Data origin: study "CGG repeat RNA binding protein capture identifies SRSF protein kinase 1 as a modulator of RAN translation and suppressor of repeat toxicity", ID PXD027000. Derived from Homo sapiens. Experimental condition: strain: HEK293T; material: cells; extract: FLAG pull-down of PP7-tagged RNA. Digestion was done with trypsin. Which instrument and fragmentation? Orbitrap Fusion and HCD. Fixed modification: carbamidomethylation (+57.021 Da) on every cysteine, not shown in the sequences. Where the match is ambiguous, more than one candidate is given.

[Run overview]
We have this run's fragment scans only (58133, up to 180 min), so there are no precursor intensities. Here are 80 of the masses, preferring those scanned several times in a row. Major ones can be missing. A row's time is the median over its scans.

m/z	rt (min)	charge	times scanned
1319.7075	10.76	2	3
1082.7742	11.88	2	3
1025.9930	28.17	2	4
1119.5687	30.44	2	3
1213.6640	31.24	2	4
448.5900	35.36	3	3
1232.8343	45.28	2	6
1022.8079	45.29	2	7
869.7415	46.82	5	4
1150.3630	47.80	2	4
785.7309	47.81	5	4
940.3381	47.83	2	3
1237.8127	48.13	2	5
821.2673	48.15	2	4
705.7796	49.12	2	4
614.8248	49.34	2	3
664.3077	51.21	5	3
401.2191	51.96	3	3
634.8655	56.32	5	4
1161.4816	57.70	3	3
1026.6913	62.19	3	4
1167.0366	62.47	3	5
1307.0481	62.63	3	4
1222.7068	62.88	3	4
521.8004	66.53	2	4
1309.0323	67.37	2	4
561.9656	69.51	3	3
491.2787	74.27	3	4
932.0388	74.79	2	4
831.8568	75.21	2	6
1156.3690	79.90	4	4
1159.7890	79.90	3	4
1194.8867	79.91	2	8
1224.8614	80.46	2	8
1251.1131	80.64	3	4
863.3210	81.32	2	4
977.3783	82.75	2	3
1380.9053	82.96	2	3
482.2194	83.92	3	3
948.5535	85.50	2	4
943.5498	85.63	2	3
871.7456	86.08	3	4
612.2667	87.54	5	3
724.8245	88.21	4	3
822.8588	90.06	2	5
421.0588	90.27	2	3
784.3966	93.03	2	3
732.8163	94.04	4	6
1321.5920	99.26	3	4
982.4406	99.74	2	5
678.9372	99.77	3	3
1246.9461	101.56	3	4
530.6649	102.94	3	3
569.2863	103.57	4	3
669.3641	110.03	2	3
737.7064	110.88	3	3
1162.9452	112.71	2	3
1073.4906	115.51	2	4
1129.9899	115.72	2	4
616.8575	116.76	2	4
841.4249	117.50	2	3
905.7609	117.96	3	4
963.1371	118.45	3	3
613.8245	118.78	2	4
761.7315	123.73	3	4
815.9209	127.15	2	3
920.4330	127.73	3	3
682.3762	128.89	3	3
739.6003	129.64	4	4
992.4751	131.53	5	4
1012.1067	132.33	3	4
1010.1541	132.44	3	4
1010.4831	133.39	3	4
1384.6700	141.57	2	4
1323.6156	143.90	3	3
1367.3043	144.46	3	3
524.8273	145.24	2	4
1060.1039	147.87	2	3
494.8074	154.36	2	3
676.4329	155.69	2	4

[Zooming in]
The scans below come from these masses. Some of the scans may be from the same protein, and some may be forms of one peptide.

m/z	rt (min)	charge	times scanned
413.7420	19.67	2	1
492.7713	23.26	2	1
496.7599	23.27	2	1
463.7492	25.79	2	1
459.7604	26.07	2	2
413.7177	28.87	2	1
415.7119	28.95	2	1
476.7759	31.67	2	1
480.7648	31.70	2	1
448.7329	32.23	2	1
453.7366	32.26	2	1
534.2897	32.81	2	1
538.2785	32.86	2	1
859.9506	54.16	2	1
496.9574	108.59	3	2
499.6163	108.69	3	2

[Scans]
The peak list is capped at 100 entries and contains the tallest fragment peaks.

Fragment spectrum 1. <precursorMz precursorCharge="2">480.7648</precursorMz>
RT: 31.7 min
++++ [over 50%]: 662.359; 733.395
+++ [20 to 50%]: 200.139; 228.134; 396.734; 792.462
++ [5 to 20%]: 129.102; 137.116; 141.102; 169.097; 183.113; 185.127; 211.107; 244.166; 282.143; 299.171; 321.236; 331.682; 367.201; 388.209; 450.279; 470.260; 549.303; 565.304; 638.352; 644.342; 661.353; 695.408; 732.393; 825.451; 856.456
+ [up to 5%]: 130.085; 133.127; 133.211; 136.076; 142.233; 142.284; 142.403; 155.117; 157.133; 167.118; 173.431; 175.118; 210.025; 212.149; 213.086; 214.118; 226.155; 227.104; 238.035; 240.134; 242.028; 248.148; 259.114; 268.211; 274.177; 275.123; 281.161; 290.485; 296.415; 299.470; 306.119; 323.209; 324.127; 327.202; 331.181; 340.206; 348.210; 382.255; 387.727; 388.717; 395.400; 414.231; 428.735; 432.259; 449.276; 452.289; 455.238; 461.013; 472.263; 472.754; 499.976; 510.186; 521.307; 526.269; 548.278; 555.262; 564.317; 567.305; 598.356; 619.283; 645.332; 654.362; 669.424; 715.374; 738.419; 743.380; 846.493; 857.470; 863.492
Candidate: NLAPDEK(+8)R(+10) (prob. 0.99)
Matched peaks:
- y1, 185.13
- y2, 321.24
- y3, 450.28
- y4, 565.30
- y5, 662.36
- y5²⁺, 331.68
- y6, 733.40
- y6²⁺, 367.20
- b2, 228.13
- b3, 299.17
- y1-H2O, 167.12
- y4-NH3, 548.28
- y5-H2O, 644.34
- y5-NH3, 645.33
- b2-NH3, 211.11
- b3-H2O, 281.16
- b3-NH3, 282.14
- a2, 200.14
- internal-AP-CO, 141.10
- internal-AP, 169.10
- internal-PD, 213.09

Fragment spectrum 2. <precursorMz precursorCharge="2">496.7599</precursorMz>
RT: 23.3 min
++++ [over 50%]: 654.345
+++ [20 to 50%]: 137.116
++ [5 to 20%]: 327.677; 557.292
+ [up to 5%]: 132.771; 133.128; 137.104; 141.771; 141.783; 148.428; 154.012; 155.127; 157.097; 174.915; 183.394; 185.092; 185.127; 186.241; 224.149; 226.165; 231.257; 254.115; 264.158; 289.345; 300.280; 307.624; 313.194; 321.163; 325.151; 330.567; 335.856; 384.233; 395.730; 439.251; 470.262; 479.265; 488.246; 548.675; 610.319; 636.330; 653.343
Candidate: DSK(+8)PSSTPR(+10) (prob. 0.99)
Matched peaks:
- y1, 185.13
- y4, 470.26
- y5, 557.29
- y6, 654.35
- y6²⁺, 327.68
- y7²⁺, 395.73
- y8²⁺, 439.25
- y6-H2O, 636.33
- b3-H2O, 321.16
- prec-NH3²⁺, 488.25
- internal-PS-CO, 157.10
- internal-PS, 185.09
- internal-SK(+8), 224.15

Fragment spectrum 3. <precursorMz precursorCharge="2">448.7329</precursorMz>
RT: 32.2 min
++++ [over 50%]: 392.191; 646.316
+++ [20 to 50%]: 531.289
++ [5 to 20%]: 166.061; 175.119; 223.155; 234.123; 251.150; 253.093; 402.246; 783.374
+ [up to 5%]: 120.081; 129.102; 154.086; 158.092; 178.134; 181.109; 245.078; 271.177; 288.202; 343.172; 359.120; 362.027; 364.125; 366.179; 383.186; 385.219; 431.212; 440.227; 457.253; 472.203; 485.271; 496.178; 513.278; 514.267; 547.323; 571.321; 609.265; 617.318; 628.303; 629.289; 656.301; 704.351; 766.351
Candidate: IHDENLR (prob. 0.99)
Matched peaks:
- y1, 175.12
- y2, 288.20
- y3, 402.25
- y4, 531.29
- y5, 646.32
- y6, 783.37
- y6²⁺, 392.19
- b2, 251.15
- b3, 366.18
- b5, 609.27
- y1-NH3, 158.09
- y2-NH3, 271.18
- y3-NH3, 385.22
- y4-H2O, 513.28
- y4-NH3, 514.27
- y5-H2O, 628.30
- y5-NH3, 629.29
- y6-NH3, 766.35
- y6-H2O²⁺, 383.19
- a2, 223.16
- internal-DE, 245.08
- internal-HD, 253.09
- internal-DEN, 359.12
- internal-DENL, 472.20
- internal-HDEN, 496.18

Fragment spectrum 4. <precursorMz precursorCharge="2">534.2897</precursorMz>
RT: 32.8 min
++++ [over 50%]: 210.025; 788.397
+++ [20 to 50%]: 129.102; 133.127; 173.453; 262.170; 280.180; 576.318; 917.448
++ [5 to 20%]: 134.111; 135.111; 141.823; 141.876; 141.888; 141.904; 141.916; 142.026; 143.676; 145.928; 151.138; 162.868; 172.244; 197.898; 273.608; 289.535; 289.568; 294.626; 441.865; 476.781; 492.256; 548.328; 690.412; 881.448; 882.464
Candidate: DR(+6)NLAPDEK(+4) (prob. 0.99)
Matched peaks:
- y1, 151.14
- y2, 280.18
- y4, 492.26
- b5, 576.32
- b7, 788.40
- b8, 917.45
- y1-H2O, 133.13
- y1-NH3, 134.11
- y2-H2O, 262.17

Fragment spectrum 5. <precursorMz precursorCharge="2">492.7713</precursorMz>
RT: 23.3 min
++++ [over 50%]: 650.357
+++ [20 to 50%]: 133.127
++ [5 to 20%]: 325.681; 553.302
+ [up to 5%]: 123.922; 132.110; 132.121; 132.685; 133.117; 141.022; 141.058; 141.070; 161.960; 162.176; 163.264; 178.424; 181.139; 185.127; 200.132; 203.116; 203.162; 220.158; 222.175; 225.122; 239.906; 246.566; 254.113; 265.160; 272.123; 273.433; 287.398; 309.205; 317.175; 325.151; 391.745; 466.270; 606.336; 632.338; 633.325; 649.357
Candidate: DSK(+4)PSSTPR(+6) (prob. 0.99)
Matched peaks:
- y1, 181.14
- y4, 466.27
- y5, 553.30
- y6, 650.36
- y6²⁺, 325.68
- y7²⁺, 391.75
- y4-NH3²⁺, 225.12
- y6-H2O, 632.34
- y6-NH3, 633.33
- b3-H2O, 317.18
- internal-SK(+4), 220.16
- internal-PSS-H2O, 254.11
- internal-PSS, 272.12

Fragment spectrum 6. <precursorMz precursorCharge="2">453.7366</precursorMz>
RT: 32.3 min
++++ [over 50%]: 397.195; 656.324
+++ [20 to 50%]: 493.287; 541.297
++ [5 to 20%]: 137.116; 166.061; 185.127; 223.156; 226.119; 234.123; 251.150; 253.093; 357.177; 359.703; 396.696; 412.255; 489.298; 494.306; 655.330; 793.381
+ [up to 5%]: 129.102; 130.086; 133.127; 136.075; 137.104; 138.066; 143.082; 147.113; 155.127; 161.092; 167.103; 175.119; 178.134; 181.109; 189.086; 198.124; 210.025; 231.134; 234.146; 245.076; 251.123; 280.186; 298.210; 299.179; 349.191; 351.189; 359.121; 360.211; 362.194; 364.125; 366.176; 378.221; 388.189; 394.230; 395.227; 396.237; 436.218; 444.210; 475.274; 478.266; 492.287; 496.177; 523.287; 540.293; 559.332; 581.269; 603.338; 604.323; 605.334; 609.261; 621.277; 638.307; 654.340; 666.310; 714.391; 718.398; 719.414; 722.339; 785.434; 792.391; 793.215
Relative to scan 3, the neutral mass is about 10.01 Da heavier. Recurring here: scan 3's b2, b3 and b5. Moved by the same mass: that scan's y1 to 185.13, y2 to 298.21, y3 to 412.26, y4 to 541.30, y5 to 656.32.
Candidate: IHDENLR(+10) (prob. 0.99)
Matched peaks:
- y1, 185.13
- y2, 298.21
- y3, 412.26
- y4, 541.30
- y5, 656.32
- y6, 793.38
- y6²⁺, 397.20
- b2, 251.15
- b3, 366.18
- b5, 609.26
- b6, 722.34
- y3-NH3, 395.23
- y4-H2O, 523.29
- y5-H2O, 638.31
- y6-H2O²⁺, 388.19
- a2, 223.16
- a5, 581.27
- internal-DE, 245.08
- internal-HD, 253.09
- internal-ENL, 357.18
- internal-DEN, 359.12
- internal-HDEN, 496.18

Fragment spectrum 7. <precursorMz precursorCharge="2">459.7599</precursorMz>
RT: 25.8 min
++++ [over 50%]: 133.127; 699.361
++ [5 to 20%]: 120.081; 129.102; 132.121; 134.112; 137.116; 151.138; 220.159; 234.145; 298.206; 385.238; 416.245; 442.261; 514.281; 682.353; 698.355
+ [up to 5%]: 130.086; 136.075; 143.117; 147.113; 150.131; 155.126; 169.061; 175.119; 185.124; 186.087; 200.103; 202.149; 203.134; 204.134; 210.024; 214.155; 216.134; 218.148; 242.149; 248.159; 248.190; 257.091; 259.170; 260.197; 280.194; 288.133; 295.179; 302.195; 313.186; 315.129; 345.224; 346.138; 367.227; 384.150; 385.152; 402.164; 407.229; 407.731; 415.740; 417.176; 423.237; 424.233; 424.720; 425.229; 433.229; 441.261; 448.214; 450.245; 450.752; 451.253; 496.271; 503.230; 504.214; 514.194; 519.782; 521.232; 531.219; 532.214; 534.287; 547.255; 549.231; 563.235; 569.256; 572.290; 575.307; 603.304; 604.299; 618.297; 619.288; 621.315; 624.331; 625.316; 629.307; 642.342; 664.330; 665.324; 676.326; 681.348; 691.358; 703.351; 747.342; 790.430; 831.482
Candidate: SK(+4)GQESFK(+4) (prob. 0.99)
Matched peaks:
- y1, 151.14
- y2, 298.21
- y3, 385.24
- y4, 514.28
- y5, 642.34
- y6, 699.36
- y7, 831.48
- y7²⁺, 416.25
- b2, 220.16
- b5, 534.29
- b6, 621.32
- y1-H2O, 133.13
- y1-NH3, 134.11
- y2-H2O, 280.19
- y3-H2O, 367.23
- y4-H2O, 496.27
- y5-H2O, 624.33
- y5-NH3, 625.32
- y6-H2O, 681.35
- y7-NH3²⁺, 407.73
- b2-H2O, 202.15
- b2-NH3, 203.13
- b3-H2O, 259.17
- b6-H2O, 603.30
- prec-H2O²⁺, 450.75
- internal-GQ, 186.09
- internal-GQE, 315.13
- internal-GQES, 402.16
- F immonium, 120.08

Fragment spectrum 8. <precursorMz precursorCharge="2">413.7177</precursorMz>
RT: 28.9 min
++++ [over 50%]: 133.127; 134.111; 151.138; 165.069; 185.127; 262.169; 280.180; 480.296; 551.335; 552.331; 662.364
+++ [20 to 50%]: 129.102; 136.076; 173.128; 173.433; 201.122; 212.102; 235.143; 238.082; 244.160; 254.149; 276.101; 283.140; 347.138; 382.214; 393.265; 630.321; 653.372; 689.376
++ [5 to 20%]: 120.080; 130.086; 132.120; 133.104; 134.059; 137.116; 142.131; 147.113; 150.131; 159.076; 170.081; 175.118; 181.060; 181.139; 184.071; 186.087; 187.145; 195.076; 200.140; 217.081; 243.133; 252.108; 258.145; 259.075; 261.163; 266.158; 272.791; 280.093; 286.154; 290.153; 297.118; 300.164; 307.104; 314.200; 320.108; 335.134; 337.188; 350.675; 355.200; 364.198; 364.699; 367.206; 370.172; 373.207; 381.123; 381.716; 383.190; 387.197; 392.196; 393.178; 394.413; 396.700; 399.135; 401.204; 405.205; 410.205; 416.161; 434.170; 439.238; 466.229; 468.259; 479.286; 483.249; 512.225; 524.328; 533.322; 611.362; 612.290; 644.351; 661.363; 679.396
Candidate: M(ox)QASIEK(+4) (prob. 0.99)
Matched peaks:
- y1, 151.14
- y2, 280.18
- y3, 393.27
- y4, 480.30
- y5, 551.34
- y6, 679.40
- b2, 276.10
- b3, 347.14
- b4, 434.17
- y1-H2O, 133.13
- y1-NH3, 134.11
- y2-H2O, 262.17
- y5-H2O, 533.32
- y6-NH3, 662.36
- b2-CH4SO, 212.10
- b2-NH3, 259.08
- b3-CH4SO, 283.14
- b4-CH4SO, 370.17
- b4-H2O, 416.16
- prec-CH4SO²⁺, 381.72
- prec-NH3²⁺, 405.21
- internal-ASIE, 401.20

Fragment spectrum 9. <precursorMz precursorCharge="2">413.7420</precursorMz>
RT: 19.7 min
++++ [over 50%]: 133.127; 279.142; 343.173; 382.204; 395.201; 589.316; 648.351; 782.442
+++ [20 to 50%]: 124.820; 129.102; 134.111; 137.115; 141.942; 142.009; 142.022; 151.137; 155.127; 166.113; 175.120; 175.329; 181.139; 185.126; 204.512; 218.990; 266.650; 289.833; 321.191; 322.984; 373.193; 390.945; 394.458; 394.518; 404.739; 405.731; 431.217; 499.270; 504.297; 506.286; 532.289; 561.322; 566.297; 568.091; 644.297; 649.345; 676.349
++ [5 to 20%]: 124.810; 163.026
Candidate: R(+6)SAPGGGSK(+4) (prob. 0.98)
Matched peaks:
- y1, 151.14
- y6, 506.29
- b3, 321.19
- b6, 532.29
- b6²⁺, 266.65
- b7, 589.32
- b8, 676.35
- y1-H2O, 133.13
- y1-NH3, 134.11
- a6, 504.30
- a7, 561.32
- a8, 648.35
- prec-H2O²⁺, 404.74

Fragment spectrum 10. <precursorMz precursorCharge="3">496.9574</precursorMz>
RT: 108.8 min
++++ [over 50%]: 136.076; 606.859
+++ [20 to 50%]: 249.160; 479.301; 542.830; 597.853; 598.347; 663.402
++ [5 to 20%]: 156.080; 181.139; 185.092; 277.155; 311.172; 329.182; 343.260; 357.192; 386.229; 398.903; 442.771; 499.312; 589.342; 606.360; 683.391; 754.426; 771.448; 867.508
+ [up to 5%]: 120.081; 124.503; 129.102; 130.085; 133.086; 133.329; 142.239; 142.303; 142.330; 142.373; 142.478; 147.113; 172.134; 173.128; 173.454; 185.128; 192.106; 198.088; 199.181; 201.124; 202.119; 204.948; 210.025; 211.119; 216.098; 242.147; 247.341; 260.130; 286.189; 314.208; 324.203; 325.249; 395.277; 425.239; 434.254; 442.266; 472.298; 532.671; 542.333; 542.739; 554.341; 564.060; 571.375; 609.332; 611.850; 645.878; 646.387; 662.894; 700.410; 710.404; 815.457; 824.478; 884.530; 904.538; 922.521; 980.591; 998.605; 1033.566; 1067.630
Candidate: YLQSLLAEVER(+6)R(+6) (prob. 0.99)
Matched peaks:
- y1, 181.14
- y2, 343.26
- y2²⁺, 172.13
- y3, 472.30
- y4, 571.38
- y4²⁺, 286.19
- y5, 700.41
- y6, 771.45
- y6²⁺, 386.23
- y7, 884.53
- y7²⁺, 442.77
- y8²⁺, 499.31
- y9²⁺, 542.83
- y10²⁺, 606.86
- y11²⁺, 663.40
- b2, 277.16
- y2-H2O, 325.25
- y4-NH3, 554.34
- y5-NH3, 683.39
- y6-NH3, 754.43
- y7-NH3, 867.51
- y7-NH3²⁺, 434.25
- y8-NH3, 980.59
- y9-NH3, 1067.63
- y10-H2O²⁺, 597.85
- y10-NH3²⁺, 598.35
- a2, 249.16
- internal-SL-CO, 173.13
- internal-LA, 185.13
- internal-QS-H2O, 198.09
- internal-SL, 201.12
- internal-QS, 216.10
- internal-LQ, 242.15
- internal-LQS-H2O, 311.17
- internal-SLL, 314.21
- internal-LQS, 329.18
- internal-LQSL, 442.27
- Y immonium, 136.08

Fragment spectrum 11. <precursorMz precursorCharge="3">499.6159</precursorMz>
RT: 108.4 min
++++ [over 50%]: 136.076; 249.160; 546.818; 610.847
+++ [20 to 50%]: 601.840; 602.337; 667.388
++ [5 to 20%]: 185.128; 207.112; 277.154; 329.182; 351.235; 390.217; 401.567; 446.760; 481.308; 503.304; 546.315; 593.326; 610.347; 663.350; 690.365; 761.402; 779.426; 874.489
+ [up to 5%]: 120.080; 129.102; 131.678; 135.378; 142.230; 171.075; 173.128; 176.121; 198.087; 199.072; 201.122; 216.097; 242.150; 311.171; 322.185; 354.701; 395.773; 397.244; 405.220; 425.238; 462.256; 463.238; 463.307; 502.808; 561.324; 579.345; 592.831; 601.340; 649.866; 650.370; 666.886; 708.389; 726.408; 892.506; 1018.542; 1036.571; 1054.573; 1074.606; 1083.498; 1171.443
Compared with scan 10, this peptide measures about 7.98 Da heavier. The peaks in common include that scan's b2. Moved by the same mass, divided by the ion's charge: that scan's y2 to 351.24, y2²⁺ to 176.12, y4 to 579.35, y5 to 708.39, y6 to 779.43.
Candidate: YLQSLLAEVER(+10)R(+10) (prob. 0.99)
Matched peaks:
- y1, 185.13
- y2, 351.24
- y2²⁺, 176.12
- y4, 579.35
- y5, 708.39
- y5²⁺, 354.70
- y6, 779.43
- y6²⁺, 390.22
- y7, 892.51
- y7²⁺, 446.76
- y8²⁺, 503.30
- y9²⁺, 546.82
- y10²⁺, 610.85
- y11²⁺, 667.39
- b2, 277.15
- b3, 405.22
- y7-H2O, 874.49
- y9-H2O, 1074.61
- y10-H2O²⁺, 601.84
- y10-NH3²⁺, 602.34
- a2, 249.16
- internal-SL-CO, 173.13
- internal-QS-H2O, 198.09
- internal-SL, 201.12
- internal-QS, 216.10
- internal-LQ, 242.15
- internal-LQS-H2O, 311.17
- internal-LQS, 329.18
- Y immonium, 136.08

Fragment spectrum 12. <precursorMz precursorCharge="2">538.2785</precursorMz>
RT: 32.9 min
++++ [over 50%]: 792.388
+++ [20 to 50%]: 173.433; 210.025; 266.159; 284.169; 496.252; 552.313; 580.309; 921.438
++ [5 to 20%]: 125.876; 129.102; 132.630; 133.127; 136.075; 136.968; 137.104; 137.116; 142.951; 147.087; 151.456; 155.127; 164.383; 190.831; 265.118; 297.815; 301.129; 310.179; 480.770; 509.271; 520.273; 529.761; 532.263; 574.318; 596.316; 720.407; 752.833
Candidate: DR(+10)NLAPDEK(+8) (prob. 0.99)
Matched peaks:
- y1, 155.13
- y2, 284.17
- y4, 496.25
- y8²⁺, 480.77
- b4, 509.27
- b5, 580.31
- b7, 792.39
- b8, 921.44
- y1-H2O, 137.12
- y2-H2O, 266.16
- b2-NH3, 265.12
- a5, 552.31
- prec-NH3²⁺, 529.76

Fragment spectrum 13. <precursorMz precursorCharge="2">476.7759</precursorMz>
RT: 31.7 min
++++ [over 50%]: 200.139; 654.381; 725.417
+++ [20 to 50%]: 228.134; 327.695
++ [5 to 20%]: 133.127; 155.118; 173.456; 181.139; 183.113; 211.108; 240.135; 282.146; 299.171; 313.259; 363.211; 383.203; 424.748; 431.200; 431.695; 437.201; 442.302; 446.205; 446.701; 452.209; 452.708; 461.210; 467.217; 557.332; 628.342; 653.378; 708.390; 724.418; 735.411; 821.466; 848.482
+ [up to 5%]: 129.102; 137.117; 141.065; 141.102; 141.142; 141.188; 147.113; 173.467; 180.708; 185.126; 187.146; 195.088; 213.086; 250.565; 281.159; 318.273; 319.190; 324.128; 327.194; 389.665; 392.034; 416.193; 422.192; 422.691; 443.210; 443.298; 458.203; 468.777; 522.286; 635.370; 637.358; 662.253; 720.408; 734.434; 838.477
Against scan 1, the neutral mass is about 7.98 Da lighter. The peaks in common include scan 1's b2 and b3. Shifted by that mass, divided by the ion's charge: that scan's y2 to 313.26, y3 to 442.30, y4 to 557.33, y5 to 654.38, y5²⁺ to 327.70.
Candidate: NLAPDEK(+4)R(+6) (prob. 0.99)
Matched peaks:
- y1, 181.14
- y2, 313.26
- y3, 442.30
- y4, 557.33
- y5, 654.38
- y5²⁺, 327.70
- y6, 725.42
- y6²⁺, 363.21
- b2, 228.13
- b3, 299.17
- y5-NH3, 637.36
- y6-NH3, 708.39
- b2-NH3, 211.11
- b3-H2O, 281.16
- b3-NH3, 282.15
- a2, 200.14
- internal-PD, 213.09

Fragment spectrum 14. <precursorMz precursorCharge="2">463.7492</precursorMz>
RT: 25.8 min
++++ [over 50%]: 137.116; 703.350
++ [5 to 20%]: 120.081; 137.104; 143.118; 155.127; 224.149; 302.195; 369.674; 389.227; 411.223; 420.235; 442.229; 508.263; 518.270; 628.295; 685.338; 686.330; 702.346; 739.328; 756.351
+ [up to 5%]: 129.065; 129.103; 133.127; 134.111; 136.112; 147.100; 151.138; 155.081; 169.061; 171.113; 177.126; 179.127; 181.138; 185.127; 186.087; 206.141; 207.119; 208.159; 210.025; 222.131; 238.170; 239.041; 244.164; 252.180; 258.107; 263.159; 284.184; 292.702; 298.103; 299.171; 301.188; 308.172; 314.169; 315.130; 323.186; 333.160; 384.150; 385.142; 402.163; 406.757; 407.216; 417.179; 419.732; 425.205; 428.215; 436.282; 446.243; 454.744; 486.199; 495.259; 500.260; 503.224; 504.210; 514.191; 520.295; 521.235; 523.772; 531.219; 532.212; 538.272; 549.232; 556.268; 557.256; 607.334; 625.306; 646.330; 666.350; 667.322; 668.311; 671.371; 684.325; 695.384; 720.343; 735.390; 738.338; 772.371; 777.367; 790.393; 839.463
Candidate: SK(+8)GQESFK(+8) (prob. 0.99)
Matched peaks:
- y1, 155.13
- y2, 302.20
- y3, 389.23
- y4, 518.27
- y5, 646.33
- y6, 703.35
- y7, 839.46
- y7²⁺, 420.24
- b2, 224.15
- b5, 538.27
- b6, 625.31
- b7, 772.37
- y1-H2O, 137.12
- y2-H2O, 284.18
- y4-H2O, 500.26
- y6-H2O, 685.34
- y6-NH3, 686.33
- b2-H2O, 206.14
- b2-NH3, 207.12
- b3-H2O, 263.16
- prec-H2O²⁺, 454.74
- internal-GQ, 186.09
- internal-QE, 258.11
- internal-GQE, 315.13
- internal-GQES, 402.16
- F immonium, 120.08

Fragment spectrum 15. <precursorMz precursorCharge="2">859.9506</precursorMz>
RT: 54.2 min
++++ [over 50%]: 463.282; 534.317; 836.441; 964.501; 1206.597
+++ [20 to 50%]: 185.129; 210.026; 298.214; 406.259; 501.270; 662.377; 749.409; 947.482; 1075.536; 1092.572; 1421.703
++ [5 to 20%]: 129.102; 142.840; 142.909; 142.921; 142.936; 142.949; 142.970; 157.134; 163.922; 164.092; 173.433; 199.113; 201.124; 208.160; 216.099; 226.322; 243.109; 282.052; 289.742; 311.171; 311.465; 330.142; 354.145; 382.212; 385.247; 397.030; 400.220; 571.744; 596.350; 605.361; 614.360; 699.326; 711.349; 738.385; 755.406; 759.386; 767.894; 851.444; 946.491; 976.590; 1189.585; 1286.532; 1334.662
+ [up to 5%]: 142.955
Candidate: LALSQNQQSSGAAGPTGK(+4) (prob. 0.99)
Matched peaks:
- y2, 208.16
- y4, 406.26
- y5, 463.28
- y6, 534.32
- y7, 605.36
- y8, 662.38
- y9, 749.41
- y10, 836.44
- y11, 964.50
- y12, 1092.57
- y13, 1206.60
- y14, 1334.66
- y15, 1421.70
- y15²⁺, 711.35
- y16²⁺, 767.89
- b2, 185.13
- b3, 298.21
- b4, 385.25
- b7, 755.41
- y11-H2O, 946.49
- y11-NH3, 947.48
- y12-NH3, 1075.54
- y13-NH3, 1189.59
- y16-NH3²⁺, 759.39
- b7-NH3, 738.39
- a2, 157.13
- prec-NH3²⁺, 851.44
- internal-LS, 201.12
- internal-SQ, 216.10
- internal-QN, 243.11
- internal-SQN, 330.14
- internal-ALSQ, 400.22

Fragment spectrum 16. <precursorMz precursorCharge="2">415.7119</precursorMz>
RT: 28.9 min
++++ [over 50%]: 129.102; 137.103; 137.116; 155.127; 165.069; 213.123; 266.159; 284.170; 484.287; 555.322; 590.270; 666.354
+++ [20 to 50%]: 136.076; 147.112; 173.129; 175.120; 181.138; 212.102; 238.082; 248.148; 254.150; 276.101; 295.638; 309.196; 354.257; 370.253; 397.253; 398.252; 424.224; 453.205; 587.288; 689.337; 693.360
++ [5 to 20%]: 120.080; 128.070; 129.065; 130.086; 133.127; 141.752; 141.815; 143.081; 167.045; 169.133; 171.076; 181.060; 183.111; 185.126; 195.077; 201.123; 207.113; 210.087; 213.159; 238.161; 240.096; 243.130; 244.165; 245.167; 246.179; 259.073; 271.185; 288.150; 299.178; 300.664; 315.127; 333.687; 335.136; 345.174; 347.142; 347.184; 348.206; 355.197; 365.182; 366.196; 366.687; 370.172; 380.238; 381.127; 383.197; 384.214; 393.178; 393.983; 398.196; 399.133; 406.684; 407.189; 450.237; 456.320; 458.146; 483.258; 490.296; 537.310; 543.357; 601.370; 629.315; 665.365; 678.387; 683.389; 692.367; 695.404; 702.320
Against scan 8, the neutral mass is about 3.99 Da heavier. Shared peaks include that scan's b2 and b3. Moved by the same mass: scan 8's y1 to 155.13, y2 to 284.17, y3 to 397.25, y4 to 484.29, y5 to 555.32.
Candidate: M(ox)QASIEK(+8) (prob. 0.99)
Matched peaks:
- y1, 155.13
- y2, 284.17
- y3, 397.25
- y4, 484.29
- y5, 555.32
- y6, 683.39
- b2, 276.10
- b3, 347.14
- y1-H2O, 137.12
- y2-H2O, 266.16
- y5-H2O, 537.31
- y6-H2O, 665.37
- y6-NH3, 666.35
- y6-NH3²⁺, 333.69
- b2-CH4SO, 212.10
- b2-NH3, 259.07
- b4-CH4SO, 370.17
- b5-CH4SO, 483.26

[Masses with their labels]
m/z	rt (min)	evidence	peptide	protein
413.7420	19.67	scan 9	R(+6)SAPGGGSK(+4)	NPM1
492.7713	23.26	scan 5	DSK(+4)PSSTPR(+6)	NPM1
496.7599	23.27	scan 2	DSK(+8)PSSTPR(+10)	NPM1
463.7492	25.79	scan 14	SK(+8)GQESFK(+8)	NPM1
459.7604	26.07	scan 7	SK(+4)GQESFK(+4)	NPM1
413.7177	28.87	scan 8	M(ox)QASIEK(+4)	NPM1
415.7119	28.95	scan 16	M(ox)QASIEK(+8)	NPM1
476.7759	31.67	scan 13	NLAPDEK(+4)R(+6)	LUC7L3
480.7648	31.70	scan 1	NLAPDEK(+8)R(+10)	LUC7L3
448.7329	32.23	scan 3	IHDENLR	LUC7L3
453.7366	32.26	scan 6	IHDENLR(+10)	LUC7L3
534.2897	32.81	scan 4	DR(+6)NLAPDEK(+4)	LUC7L3
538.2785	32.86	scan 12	DR(+10)NLAPDEK(+8)	LUC7L3
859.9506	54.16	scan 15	LALSQNQQSSGAAGPTGK(+4)	LUC7L3
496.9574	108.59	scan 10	YLQSLLAEVER(+6)R(+6)	LUC7L3
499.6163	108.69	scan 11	YLQSLLAEVER(+10)R(+10)	LUC7L3

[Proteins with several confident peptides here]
- Scans 1, 3, 4, 6, 10, 11, 12, 13 and 15: 5 peptides of Luc7-like protein 3 (LUC7L3, O95232). These scans cover residues 15-24, 61-67, 88-99 and 107-124 of its 432 residues.
- Scans 2, 5, 7, 8, 9, 14 and 16: 4 peptides of Nucleophosmin (NPM1, P06748). These scans cover residues 142-150, 213-229 and 251-257 of its 294 residues.